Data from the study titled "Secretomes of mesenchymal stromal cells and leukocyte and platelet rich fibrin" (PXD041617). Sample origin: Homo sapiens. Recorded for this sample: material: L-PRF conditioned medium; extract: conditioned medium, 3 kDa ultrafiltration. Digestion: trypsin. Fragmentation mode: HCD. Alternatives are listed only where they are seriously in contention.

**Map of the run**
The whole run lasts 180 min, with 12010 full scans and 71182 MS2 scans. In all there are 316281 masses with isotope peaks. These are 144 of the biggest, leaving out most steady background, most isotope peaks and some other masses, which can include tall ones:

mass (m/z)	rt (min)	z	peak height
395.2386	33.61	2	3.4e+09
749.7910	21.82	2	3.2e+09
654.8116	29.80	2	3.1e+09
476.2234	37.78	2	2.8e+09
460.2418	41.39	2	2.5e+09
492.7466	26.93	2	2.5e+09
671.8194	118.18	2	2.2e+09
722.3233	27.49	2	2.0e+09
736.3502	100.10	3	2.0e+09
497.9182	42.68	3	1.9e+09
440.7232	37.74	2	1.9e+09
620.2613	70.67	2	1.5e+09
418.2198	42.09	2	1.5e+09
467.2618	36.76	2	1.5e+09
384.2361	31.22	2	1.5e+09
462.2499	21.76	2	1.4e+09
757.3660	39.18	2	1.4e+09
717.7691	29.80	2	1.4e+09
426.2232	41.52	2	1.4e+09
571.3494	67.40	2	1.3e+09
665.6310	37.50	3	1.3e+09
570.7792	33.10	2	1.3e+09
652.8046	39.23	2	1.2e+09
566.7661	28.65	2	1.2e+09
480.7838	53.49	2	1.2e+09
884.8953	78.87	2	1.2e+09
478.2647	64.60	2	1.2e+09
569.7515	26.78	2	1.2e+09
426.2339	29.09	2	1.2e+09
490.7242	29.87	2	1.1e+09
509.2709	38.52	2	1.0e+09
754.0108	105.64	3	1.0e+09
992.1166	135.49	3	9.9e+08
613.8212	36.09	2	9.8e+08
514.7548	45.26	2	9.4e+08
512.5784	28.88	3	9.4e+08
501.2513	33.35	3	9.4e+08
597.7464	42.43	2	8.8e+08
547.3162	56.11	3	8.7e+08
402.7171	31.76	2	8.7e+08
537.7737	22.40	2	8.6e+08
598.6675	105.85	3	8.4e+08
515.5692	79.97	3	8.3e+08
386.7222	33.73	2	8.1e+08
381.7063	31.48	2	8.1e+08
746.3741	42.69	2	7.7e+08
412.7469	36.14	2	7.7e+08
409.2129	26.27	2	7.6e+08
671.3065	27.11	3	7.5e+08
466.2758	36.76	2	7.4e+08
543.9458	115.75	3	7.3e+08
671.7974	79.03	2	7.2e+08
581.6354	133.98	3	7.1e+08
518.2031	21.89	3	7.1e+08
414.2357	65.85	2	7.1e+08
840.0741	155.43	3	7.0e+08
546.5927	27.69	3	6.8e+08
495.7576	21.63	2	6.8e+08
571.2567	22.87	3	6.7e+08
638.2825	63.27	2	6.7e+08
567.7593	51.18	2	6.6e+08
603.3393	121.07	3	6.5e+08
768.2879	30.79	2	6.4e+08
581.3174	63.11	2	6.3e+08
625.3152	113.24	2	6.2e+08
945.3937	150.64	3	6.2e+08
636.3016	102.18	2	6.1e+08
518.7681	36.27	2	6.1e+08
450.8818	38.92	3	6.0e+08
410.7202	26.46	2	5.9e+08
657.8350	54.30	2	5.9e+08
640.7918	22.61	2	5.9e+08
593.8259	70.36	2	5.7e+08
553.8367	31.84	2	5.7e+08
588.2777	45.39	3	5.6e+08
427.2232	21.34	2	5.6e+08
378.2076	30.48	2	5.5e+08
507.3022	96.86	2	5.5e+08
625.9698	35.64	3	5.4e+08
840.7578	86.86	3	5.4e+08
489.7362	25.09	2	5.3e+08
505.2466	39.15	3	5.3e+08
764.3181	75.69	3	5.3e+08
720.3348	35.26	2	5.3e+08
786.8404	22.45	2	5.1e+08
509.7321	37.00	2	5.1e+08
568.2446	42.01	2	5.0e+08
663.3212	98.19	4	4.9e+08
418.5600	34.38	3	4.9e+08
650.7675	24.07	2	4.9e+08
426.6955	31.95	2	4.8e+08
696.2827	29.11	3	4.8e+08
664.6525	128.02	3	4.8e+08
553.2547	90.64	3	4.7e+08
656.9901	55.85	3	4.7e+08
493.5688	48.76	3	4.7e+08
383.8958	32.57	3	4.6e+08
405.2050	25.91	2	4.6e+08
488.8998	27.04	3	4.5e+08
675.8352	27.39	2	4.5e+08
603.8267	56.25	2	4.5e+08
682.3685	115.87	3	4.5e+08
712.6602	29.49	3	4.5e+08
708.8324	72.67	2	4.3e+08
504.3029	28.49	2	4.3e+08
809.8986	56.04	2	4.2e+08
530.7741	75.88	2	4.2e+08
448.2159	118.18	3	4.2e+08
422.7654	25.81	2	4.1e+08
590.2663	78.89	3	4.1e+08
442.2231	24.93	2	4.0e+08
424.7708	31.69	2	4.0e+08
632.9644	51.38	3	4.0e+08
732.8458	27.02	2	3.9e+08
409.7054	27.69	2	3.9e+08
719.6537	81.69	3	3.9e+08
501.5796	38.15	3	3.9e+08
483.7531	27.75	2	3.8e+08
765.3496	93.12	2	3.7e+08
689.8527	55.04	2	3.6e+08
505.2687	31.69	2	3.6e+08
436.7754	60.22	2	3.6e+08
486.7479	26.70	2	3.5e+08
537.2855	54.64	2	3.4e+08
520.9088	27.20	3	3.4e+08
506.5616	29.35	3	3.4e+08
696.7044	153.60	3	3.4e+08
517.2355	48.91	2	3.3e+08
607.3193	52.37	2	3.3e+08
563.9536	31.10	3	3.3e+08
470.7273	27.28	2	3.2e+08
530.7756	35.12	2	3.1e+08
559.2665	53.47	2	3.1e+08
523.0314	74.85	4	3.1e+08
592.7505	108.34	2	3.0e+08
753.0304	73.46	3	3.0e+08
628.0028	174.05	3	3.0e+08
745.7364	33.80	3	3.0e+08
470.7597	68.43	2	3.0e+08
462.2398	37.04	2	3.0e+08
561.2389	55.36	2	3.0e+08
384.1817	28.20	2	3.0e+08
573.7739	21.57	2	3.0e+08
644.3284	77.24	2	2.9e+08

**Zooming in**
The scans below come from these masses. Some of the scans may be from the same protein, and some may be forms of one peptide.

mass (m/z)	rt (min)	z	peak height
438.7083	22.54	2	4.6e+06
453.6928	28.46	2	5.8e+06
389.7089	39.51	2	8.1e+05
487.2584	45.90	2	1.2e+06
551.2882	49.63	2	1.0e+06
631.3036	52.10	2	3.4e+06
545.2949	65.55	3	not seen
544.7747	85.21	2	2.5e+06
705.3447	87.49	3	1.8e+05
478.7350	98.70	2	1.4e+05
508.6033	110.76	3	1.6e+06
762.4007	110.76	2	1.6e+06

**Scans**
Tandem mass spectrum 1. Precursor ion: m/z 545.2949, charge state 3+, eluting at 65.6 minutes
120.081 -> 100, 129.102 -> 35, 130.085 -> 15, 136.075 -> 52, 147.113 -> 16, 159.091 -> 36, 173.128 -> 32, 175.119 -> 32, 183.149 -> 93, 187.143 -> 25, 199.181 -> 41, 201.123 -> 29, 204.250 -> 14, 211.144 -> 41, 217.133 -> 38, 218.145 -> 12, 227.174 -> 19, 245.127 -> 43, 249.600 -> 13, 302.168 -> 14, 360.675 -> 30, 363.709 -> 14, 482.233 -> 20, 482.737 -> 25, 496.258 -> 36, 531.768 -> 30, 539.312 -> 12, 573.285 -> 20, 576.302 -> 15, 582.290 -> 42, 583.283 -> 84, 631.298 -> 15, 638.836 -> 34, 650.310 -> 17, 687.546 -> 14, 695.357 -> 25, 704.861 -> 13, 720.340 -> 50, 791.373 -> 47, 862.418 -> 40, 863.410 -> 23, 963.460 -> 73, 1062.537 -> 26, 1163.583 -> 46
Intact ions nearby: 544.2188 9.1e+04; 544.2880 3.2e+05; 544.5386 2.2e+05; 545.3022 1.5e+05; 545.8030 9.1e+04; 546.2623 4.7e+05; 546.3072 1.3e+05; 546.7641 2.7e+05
Candidate: FPIITVTAAHSGTYR - 99%
From: Platelet glycoprotein VI (GP6, Q9HCN6)
Fragment ions: 120.08: imm F, 183.15: int. PI-CO, 583.28: y5, 963.46: y9, 136.08: imm Y, 720.34: y6, 791.37: y7, 1163.58: y11, 245.13: b2, 582.29: y11^2, 211.14: int. PI, 199.18: int. II-CO, 862.42: y8, 217.13: a2, 496.26: y4, 638.84: y12^2, 175.12: y1, 173.13: int. TV-CO, 531.77: y10^2, 360.68: y6^2, 201.12: int. TV, 1062.54: y10, 482.23: y9^2, 573.29: y11-H2O^2, 227.17: int. II

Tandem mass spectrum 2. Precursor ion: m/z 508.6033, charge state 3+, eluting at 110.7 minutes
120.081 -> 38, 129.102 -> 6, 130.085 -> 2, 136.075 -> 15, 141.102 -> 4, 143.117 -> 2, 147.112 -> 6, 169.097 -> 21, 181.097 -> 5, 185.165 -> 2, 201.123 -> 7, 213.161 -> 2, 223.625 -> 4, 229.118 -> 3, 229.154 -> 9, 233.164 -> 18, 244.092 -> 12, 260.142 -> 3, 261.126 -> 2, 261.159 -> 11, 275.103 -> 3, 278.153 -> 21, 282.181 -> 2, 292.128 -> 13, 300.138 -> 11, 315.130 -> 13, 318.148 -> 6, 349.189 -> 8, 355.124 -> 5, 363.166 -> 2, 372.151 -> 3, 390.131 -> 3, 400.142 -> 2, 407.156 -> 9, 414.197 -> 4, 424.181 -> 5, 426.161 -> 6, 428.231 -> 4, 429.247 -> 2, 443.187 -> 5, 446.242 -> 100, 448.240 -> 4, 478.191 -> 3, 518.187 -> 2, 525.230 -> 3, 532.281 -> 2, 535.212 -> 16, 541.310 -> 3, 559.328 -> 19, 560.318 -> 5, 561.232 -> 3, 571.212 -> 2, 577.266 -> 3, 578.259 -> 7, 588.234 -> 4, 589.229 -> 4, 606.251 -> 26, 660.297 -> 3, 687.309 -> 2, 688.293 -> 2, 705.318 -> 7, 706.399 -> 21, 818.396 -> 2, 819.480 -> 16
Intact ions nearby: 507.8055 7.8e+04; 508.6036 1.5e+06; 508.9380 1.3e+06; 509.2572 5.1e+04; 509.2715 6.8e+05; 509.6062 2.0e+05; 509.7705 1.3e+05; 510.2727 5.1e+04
Candidate: YQDQAVLFIPAMK - 99%
From: Platelet glycoprotein VI (GP6, Q9HCN6)
Fragment ions: 446.24: y4, 120.08: imm F, 606.25: b5, 278.15: y2, 169.10: int. PA, 706.40: y6, 559.33: y5, 233.16: int. LF-CO, 819.48: y7, 535.21: b4, 136.08: imm Y, 315.13: int. DQA, 292.13: b2, 244.09: int. QD, 300.14: int. PAM, 261.16: int. LF, 407.16: b3, 349.19: y3, 705.32: b6, 578.26: a5, 129.10: y1-H2O, 147.11: y1, 443.19: int. QDQA, 141.10: int. PA-CO, 589.23: b5-NH3, 223.63: y4^2, 588.23: b5-H2O, 414.20: int. DQAV, 428.23: y4-H2O, 372.15: int. QDQ, 390.13: b3-NH3, 260.14: y2-H2O, 275.10: b2-NH3, 282.18: int. IPA, 818.40: b7, 518.19: b4-NH3, 687.31: b6-H2O, 213.16: int. VL, 429.25: int. FIPA, 185.17: int. VL-CO, 261.13: y2-NH3, 130.09: y1-NH3, 688.29: b6-NH3

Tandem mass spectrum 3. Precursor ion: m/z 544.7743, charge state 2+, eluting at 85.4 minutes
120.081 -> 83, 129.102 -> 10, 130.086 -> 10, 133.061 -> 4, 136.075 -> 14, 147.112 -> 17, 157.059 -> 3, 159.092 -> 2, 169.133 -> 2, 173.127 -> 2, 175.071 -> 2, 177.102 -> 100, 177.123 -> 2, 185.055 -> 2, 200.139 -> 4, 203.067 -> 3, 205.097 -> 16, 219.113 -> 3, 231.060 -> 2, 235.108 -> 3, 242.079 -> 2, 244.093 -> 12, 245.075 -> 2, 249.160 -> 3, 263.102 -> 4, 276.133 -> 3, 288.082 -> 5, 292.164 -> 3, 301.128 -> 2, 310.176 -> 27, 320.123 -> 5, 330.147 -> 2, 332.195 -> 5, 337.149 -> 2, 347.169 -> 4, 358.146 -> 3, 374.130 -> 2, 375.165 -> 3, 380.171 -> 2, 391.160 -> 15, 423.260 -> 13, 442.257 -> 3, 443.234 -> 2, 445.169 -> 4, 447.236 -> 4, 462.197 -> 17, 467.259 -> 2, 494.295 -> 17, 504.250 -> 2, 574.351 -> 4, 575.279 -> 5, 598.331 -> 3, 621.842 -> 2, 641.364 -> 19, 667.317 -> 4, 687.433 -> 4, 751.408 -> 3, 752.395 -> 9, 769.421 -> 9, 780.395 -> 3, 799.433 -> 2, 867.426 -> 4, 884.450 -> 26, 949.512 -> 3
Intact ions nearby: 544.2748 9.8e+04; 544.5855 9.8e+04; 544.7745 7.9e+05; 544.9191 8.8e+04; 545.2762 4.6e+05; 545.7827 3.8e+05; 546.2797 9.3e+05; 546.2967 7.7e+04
Candidate: GFDQFALYK - 99%
From: Platelet glycoprotein VI (GP6, Q9HCN6)
Fragment ions: 177.10: a2, 120.08: imm F, 310.18: y2, 884.45: y7, 641.36: y5, 147.11: y1, 462.20: int. DQFA, 494.30: y4, 205.10: b2, 391.16: int. FDQ, 136.08: imm Y, 423.26: y3, 244.09: int. DQ, 129.10: y1-H2O, 130.09: y1-NH3, 752.40: y6-NH3, 769.42: y6, 320.12: b3, 332.20: int. FAL, 347.17: int. QFA, 867.43: y7-NH3, 263.10: int. FD, 292.16: y2-H2O, 219.11: int. FA, 276.13: int. QF, 235.11: int. FD-CO

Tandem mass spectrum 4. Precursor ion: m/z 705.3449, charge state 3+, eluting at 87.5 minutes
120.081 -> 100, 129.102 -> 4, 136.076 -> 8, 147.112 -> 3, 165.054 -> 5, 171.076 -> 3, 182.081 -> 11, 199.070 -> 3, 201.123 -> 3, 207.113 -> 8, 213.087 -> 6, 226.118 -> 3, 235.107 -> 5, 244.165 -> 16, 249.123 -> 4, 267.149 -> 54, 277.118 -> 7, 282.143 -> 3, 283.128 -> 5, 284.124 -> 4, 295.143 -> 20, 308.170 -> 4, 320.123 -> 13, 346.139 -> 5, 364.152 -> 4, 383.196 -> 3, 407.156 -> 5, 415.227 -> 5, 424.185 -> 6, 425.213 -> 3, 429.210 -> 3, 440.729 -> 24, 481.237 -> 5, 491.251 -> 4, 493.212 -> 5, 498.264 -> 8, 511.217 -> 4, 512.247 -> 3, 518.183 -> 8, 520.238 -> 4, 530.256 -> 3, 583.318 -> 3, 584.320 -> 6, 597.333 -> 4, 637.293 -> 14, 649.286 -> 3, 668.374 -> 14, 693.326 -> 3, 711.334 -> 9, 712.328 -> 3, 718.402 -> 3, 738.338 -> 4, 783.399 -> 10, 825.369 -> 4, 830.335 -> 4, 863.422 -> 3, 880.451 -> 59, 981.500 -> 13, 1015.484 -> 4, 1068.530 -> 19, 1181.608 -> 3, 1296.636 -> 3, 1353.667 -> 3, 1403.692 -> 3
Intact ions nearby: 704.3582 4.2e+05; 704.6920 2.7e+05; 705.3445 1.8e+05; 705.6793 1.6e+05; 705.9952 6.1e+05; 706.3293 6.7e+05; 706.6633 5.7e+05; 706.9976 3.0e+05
Candidate: LGHPEALSAGTGSPQPPSFTY - 70%
From: Zyxin (ZYX, Q15942), if the peptide is right
Fragment ions: 120.08: imm F, 182.08: y1, 711.33: y6, 136.08: imm Y, 283.13: y2, 308.17: b3, 693.33: y6-H2O, 429.21: int. PPSF, 530.26: int. PPSFT, 1403.69: b15, 282.14: int. PPS

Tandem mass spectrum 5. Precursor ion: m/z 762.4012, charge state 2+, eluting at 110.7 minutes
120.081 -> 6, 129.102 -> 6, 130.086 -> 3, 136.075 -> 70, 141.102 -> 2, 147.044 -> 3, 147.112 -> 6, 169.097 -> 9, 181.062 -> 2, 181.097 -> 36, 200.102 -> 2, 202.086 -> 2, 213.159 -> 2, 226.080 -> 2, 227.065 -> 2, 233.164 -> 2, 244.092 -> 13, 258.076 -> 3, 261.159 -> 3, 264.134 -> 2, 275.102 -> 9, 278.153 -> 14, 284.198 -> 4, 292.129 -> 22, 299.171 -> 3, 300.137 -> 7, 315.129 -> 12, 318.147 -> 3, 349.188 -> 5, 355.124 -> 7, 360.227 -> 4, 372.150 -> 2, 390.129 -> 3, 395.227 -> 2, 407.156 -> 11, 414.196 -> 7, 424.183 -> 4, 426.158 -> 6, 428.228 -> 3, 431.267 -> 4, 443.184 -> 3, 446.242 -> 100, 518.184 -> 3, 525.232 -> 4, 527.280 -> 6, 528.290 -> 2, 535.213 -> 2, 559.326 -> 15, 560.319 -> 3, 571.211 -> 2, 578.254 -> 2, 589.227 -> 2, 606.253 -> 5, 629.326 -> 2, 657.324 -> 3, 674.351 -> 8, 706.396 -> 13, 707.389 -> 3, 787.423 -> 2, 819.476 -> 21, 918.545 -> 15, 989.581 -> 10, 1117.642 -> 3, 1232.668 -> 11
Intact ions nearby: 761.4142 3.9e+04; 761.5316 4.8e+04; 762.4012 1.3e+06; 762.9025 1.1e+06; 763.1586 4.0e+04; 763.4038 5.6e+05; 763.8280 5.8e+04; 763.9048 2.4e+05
Same neutral mass as scan 2, in a different charge state and at about the same time. Shared peaks include that scan's b5, y1, y2, y3, y4, y5, y6 and y7.
Candidate: YQDQAVLFIPAMK - 99%
From: Platelet glycoprotein VI (GP6, Q9HCN6)
Fragment ions: 446.24: y4, 136.08: imm Y, 292.13: b2, 819.48: y7, 918.55: y8, 559.33: y5, 278.15: y2, 706.40: y6, 244.09: int. QD, 315.13: int. DQA, 1232.67: y11, 407.16: b3, 989.58: y9, 169.10: int. PA, 275.10: b2-NH3, 414.20: int. DQAV, 300.14: int. PAM, 147.11: y1, 129.10: y1-H2O, 120.08: imm F, 606.25: b5, 349.19: y3, 284.20: int. AVL, 431.27: int. AVLF, 360.23: int. VLF, 390.13: b3-NH3, 443.18: int. QDQA, 299.17: int. QAV, 261.16: int. LF, 130.09: y1-NH3, 518.18: b4-NH3, 1117.64: y10, 372.15: int. QDQ, 578.25: a5, 141.10: int. PA-CO, 200.10: int. QA, 589.23: b5-NH3, 264.13: a2, 535.21: b4, 213.16: int. VL, 233.16: int. LF-CO

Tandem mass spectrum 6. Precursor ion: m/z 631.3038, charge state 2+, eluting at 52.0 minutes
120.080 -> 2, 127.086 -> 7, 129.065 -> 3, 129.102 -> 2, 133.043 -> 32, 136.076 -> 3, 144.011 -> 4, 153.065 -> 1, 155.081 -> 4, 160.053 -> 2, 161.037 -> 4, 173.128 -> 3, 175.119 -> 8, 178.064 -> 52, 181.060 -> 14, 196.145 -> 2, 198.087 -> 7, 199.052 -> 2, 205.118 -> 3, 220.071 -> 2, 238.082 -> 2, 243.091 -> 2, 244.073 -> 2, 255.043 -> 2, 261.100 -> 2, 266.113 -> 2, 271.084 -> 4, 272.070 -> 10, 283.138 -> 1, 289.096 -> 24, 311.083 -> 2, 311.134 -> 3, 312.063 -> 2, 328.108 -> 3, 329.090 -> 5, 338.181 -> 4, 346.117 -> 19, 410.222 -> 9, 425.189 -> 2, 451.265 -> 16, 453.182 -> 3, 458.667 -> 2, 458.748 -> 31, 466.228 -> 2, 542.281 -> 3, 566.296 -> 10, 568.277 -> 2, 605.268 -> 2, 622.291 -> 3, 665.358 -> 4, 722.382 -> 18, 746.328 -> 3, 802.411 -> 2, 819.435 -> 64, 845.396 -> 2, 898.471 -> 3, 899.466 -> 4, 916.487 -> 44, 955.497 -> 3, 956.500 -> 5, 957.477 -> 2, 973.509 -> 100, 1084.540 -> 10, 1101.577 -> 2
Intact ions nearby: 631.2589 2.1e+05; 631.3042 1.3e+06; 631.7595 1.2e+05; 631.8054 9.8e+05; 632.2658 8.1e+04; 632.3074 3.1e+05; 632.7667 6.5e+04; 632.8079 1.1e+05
Candidate: C[+57.0215]QGPPGVDLYR - 99%
From: Platelet glycoprotein VI (GP6, Q9HCN6)
Fragment ions: 973.51: y9, 819.44: y7, 916.49: y8, 133.04: a1, 458.75: y8^2, 289.10: b2, 346.12: b3, 722.38: y6, 451.27: y3, 566.30: y4, 1084.54: y10-NH3, 272.07: b2-NH3, 410.22: y7^2, 175.12: y1, 127.09: int. GP-CO, 329.09: b3-NH3, 155.08: int. GP, 338.18: y2, 665.36: y5, 271.08: b2-H2O, 899.47: y8-NH3, 955.50: y9-H2O, 328.11: b3-H2O, 898.47: y8-H2O, 622.29: prec-H2O^2, 542.28: y10-H2O^2, 136.08: imm Y, 261.10: a2, 802.41: y7-NH3, 466.23: int. PPGVD, 283.14: int. QGP

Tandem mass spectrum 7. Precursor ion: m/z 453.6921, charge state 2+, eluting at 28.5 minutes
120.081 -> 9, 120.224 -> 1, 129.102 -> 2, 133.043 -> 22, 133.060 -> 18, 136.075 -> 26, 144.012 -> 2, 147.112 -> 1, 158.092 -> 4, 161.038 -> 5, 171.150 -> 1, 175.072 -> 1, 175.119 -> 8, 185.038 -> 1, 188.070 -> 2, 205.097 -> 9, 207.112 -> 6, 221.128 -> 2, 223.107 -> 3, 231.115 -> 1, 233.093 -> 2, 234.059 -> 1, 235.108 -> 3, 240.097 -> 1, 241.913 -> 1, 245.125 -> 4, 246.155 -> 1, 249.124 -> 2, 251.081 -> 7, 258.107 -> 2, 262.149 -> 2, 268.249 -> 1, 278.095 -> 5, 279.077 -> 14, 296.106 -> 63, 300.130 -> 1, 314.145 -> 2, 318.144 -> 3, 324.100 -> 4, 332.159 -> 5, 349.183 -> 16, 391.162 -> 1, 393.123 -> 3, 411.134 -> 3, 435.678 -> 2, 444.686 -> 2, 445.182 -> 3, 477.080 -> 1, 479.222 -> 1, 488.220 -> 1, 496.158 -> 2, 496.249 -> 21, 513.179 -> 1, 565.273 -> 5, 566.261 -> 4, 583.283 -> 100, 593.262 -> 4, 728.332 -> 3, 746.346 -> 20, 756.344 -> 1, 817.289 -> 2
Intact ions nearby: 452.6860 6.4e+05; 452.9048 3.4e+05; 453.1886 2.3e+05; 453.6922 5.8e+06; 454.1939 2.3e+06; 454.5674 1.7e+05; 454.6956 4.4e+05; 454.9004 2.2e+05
Candidate: C[+57.0215]YSFSSR - 99%
From: Platelet glycoprotein VI (GP6, Q9HCN6)
Fragment ions: 583.28: y5, 296.11: a2, 136.08: imm Y, 133.04: a1, 496.25: y4, 746.35: y6, 349.18: y3, 120.08: imm F, 175.12: y1, 207.11: int. SF-CO, 332.16: y3-NH3, 565.27: y5-H2O, 324.10: b2, 245.13: y2-NH3, 566.26: y5-NH3, 158.09: y1-NH3, 411.13: b3, 728.33: y6-H2O, 235.11: int. SF, 445.18: prec-NH3^2, 393.12: b3-H2O, 444.69: prec-H2O^2, 262.15: y2, 175.07: int. SS, 479.22: y4-NH3

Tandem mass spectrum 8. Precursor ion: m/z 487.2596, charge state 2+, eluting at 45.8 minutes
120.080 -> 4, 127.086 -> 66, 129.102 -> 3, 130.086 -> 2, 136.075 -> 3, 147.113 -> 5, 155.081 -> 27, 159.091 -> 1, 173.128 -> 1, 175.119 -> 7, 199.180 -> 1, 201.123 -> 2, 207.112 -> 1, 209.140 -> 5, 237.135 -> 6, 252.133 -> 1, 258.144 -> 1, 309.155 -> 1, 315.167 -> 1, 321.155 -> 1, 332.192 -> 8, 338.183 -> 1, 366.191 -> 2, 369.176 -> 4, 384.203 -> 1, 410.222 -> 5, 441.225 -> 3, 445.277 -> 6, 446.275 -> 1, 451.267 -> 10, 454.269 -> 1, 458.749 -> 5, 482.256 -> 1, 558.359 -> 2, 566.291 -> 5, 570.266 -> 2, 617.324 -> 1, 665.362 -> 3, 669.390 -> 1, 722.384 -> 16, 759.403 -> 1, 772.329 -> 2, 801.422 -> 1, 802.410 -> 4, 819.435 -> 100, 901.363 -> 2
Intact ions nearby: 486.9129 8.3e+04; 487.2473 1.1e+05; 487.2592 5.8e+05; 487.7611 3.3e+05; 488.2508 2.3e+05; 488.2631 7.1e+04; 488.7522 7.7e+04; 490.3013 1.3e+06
Relative to scan 6, the neutral mass is about 288.09 Da lighter. Shared peaks include scan 6's y2, y3, y4, y5, y6, y7, y7^2 and y8^2.
Candidate: GPPGVDLYR - 99%
From: Platelet glycoprotein VI (GP6, Q9HCN6)
Fragment ions: 819.44: y7, 127.09: a2, 155.08: b2, 722.38: y6, 451.27: y3, 175.12: y1, 410.22: y7^2, 458.75: y8^2, 566.29: y4, 369.18: int. PGVD, 802.41: y7-NH3, 136.08: imm Y, 665.36: y5, 338.18: y2, 309.16: b4, 252.13: b3, 321.16: y2-NH3, 801.42: y7-H2O

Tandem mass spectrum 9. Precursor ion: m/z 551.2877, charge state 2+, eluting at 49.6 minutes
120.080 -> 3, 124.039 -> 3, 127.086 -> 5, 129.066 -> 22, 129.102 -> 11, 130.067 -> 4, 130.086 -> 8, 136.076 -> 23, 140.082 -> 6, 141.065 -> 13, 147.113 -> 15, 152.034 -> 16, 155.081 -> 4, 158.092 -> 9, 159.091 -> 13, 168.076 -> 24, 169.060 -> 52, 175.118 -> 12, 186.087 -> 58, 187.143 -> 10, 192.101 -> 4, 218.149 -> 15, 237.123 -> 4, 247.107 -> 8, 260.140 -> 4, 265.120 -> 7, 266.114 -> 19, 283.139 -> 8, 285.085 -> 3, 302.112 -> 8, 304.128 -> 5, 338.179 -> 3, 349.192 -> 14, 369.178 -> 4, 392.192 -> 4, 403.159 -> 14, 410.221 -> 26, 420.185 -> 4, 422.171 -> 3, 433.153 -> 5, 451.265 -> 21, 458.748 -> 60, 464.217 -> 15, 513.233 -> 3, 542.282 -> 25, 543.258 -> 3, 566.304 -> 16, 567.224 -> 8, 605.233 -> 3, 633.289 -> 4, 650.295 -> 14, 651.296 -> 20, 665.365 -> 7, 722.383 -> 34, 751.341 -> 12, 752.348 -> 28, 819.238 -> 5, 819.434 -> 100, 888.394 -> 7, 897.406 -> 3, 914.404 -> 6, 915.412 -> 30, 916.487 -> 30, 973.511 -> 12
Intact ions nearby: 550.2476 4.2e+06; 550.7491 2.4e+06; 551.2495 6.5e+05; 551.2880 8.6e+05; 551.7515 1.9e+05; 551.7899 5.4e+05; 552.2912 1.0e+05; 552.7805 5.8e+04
Against scan 8, the neutral mass is about 128.06 Da heavier. Recurring here: that scan's y1, y2, y3, y5, y6, y7, y7^2 and y8^2. Shifted by that mass: scan 8's b2 to 283.14 (b3 here).
Candidate: QGPPGVDLYR - 99%
From: Platelet glycoprotein VI (GP6, Q9HCN6)
Fragment ions: 819.43: y7, 458.75: y8^2, 186.09: b2, 169.06: b2-NH3, 722.38: y6, 916.49: y8, 410.22: y7^2, 542.28: prec-H2O^2, 168.08: b2-H2O, 136.08: imm Y, 451.27: y3, 266.11: b3-NH3, 973.51: y9, 175.12: y1, 158.09: a2, 283.14: b3, 665.37: y5, 127.09: int. GP-CO, 633.29: b7-H2O, 155.08: int. GP, 420.19: b5-NH3, 369.18: int. PGVD, 338.18: y2

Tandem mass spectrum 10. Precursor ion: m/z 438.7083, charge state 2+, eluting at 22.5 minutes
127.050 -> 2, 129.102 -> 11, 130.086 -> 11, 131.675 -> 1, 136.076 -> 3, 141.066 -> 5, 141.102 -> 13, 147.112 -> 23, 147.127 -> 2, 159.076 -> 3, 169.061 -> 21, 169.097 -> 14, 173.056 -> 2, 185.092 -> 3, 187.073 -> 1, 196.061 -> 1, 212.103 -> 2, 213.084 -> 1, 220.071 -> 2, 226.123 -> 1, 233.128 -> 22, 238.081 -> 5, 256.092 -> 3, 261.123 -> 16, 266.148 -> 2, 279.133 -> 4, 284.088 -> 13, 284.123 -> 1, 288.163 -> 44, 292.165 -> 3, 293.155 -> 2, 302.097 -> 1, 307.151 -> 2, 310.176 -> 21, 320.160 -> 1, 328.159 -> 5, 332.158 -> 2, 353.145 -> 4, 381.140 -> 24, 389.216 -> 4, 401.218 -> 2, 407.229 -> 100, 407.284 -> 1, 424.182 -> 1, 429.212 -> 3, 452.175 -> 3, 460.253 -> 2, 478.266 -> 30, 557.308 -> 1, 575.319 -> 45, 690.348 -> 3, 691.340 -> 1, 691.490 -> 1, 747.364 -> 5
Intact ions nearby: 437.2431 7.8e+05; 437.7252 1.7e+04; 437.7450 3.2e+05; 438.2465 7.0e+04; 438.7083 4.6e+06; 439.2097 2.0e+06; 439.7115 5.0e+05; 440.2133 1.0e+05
Candidate: EGDPAPYK - 99%
From: Platelet glycoprotein VI (GP6, Q9HCN6)
Fragment ions: 407.23: y3, 575.32: y5, 288.16: y5^2, 478.27: y4, 381.14: b4-H2O, 147.11: y1, 233.13: int. PY-CO, 169.06: b2-H2O, 310.18: y2, 261.12: int. PY, 169.10: int. PA, 284.09: b3-H2O, 141.10: int. PA-CO, 129.10: y1-H2O, 130.09: y1-NH3, 747.36: y7, 389.22: y3-H2O, 136.08: imm Y, 452.18: b5-H2O, 429.21: int. PAPY, 292.17: y2-H2O, 690.35: y6, 159.08: a2, 460.25: y4-H2O, 266.15: int. PAP, 332.16: int. APY, 173.06: int. GD, 284.12: int. DPA, 187.07: b2, 302.10: b3

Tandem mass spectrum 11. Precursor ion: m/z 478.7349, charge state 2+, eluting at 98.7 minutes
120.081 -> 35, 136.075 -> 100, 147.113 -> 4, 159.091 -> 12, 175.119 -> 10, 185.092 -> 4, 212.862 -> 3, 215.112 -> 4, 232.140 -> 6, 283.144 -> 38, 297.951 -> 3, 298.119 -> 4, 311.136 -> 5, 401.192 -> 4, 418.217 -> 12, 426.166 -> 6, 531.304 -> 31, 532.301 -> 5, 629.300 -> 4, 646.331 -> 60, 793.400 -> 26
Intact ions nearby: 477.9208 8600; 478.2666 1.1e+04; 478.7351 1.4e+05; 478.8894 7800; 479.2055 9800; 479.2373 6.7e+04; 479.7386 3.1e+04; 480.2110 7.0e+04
Candidate: FYDKPMR - 75%
From: U1 small nuclear ribonucleoprotein A (SNRPA, P09012), if the peptide is right
Fragment ions: 136.08: imm Y, 646.33: y5, 283.14: a2, 120.08: imm F, 531.30: y4, 175.12: y1, 426.17: b3, 311.14: b2, 629.30: y5-NH3

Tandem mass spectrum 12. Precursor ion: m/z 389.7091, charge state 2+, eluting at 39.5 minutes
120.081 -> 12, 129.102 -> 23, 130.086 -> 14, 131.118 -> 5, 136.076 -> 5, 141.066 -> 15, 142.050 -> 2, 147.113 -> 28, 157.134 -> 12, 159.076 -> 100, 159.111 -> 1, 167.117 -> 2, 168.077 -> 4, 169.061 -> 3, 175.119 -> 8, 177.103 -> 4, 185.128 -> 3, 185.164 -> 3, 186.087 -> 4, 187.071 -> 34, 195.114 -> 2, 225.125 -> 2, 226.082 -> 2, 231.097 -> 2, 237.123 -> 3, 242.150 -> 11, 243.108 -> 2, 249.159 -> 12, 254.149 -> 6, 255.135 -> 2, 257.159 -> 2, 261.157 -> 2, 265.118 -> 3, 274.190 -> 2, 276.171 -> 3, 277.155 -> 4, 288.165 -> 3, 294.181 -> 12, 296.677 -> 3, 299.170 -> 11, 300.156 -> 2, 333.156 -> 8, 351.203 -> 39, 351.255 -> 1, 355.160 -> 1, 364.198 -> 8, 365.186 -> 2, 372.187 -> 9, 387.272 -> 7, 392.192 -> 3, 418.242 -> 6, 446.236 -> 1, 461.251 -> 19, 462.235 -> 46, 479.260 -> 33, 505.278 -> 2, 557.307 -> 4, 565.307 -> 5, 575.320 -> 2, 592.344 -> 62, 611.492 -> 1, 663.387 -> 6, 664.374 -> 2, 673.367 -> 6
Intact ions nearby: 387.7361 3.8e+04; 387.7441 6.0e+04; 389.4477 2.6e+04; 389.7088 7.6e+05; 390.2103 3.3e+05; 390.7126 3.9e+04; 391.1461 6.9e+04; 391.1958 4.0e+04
Candidate: DALQGFK - 99%
From: U1 small nuclear ribonucleoprotein A (SNRPA, P09012) (or a close relative)
Fragment ions: 159.08: a2, 592.34: y5, 462.24: y4-NH3, 351.20: y3, 187.07: b2, 479.26: y4, 147.11: y1, 129.10: y1-H2O, 461.25: y4-H2O, 130.09: y1-NH3, 120.08: imm F, 157.13: int. AL-CO, 294.18: y2, 299.17: int. LQG, 242.15: int. LQ, 333.16: int. QGF, 663.39: y6, 186.09: int. QG, 277.16: y2-NH3, 185.13: int. AL, 169.06: b2-H2O, 288.17: y5-NH3^2, 276.17: y2-H2O, 296.68: y5^2, 575.32: y5-NH3, 300.16: b3, 446.24: int. LQGF

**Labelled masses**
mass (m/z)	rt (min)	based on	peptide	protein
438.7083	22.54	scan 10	EGDPAPYK	GP6
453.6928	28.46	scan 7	C[+57.0215]YSFSSR	GP6
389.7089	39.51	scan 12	DALQGFK	SNRPA (or a close relative)
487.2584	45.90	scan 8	GPPGVDLYR	GP6
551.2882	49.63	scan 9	QGPPGVDLYR	GP6
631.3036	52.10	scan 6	C[+57.0215]QGPPGVDLYR	GP6
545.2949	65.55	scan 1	FPIITVTAAHSGTYR	GP6
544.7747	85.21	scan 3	GFDQFALYK	GP6
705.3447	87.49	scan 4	LGHPEALSAGTGSPQPPSFTY (uncertain)	ZYX, if the peptide is right
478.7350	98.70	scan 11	FYDKPMR (uncertain)	SNRPA, if the peptide is right
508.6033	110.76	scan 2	YQDQAVLFIPAMK	GP6
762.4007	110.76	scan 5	YQDQAVLFIPAMK	GP6

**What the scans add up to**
- Scans 1, 2, 3, 5, 6, 7, 8, 9 and 10: 8 peptides of Platelet glycoprotein VI (GP6, Q9HCN6). These scans cover residues 48-58, 67-79, 139-155 and 165-186 of its 339 residues.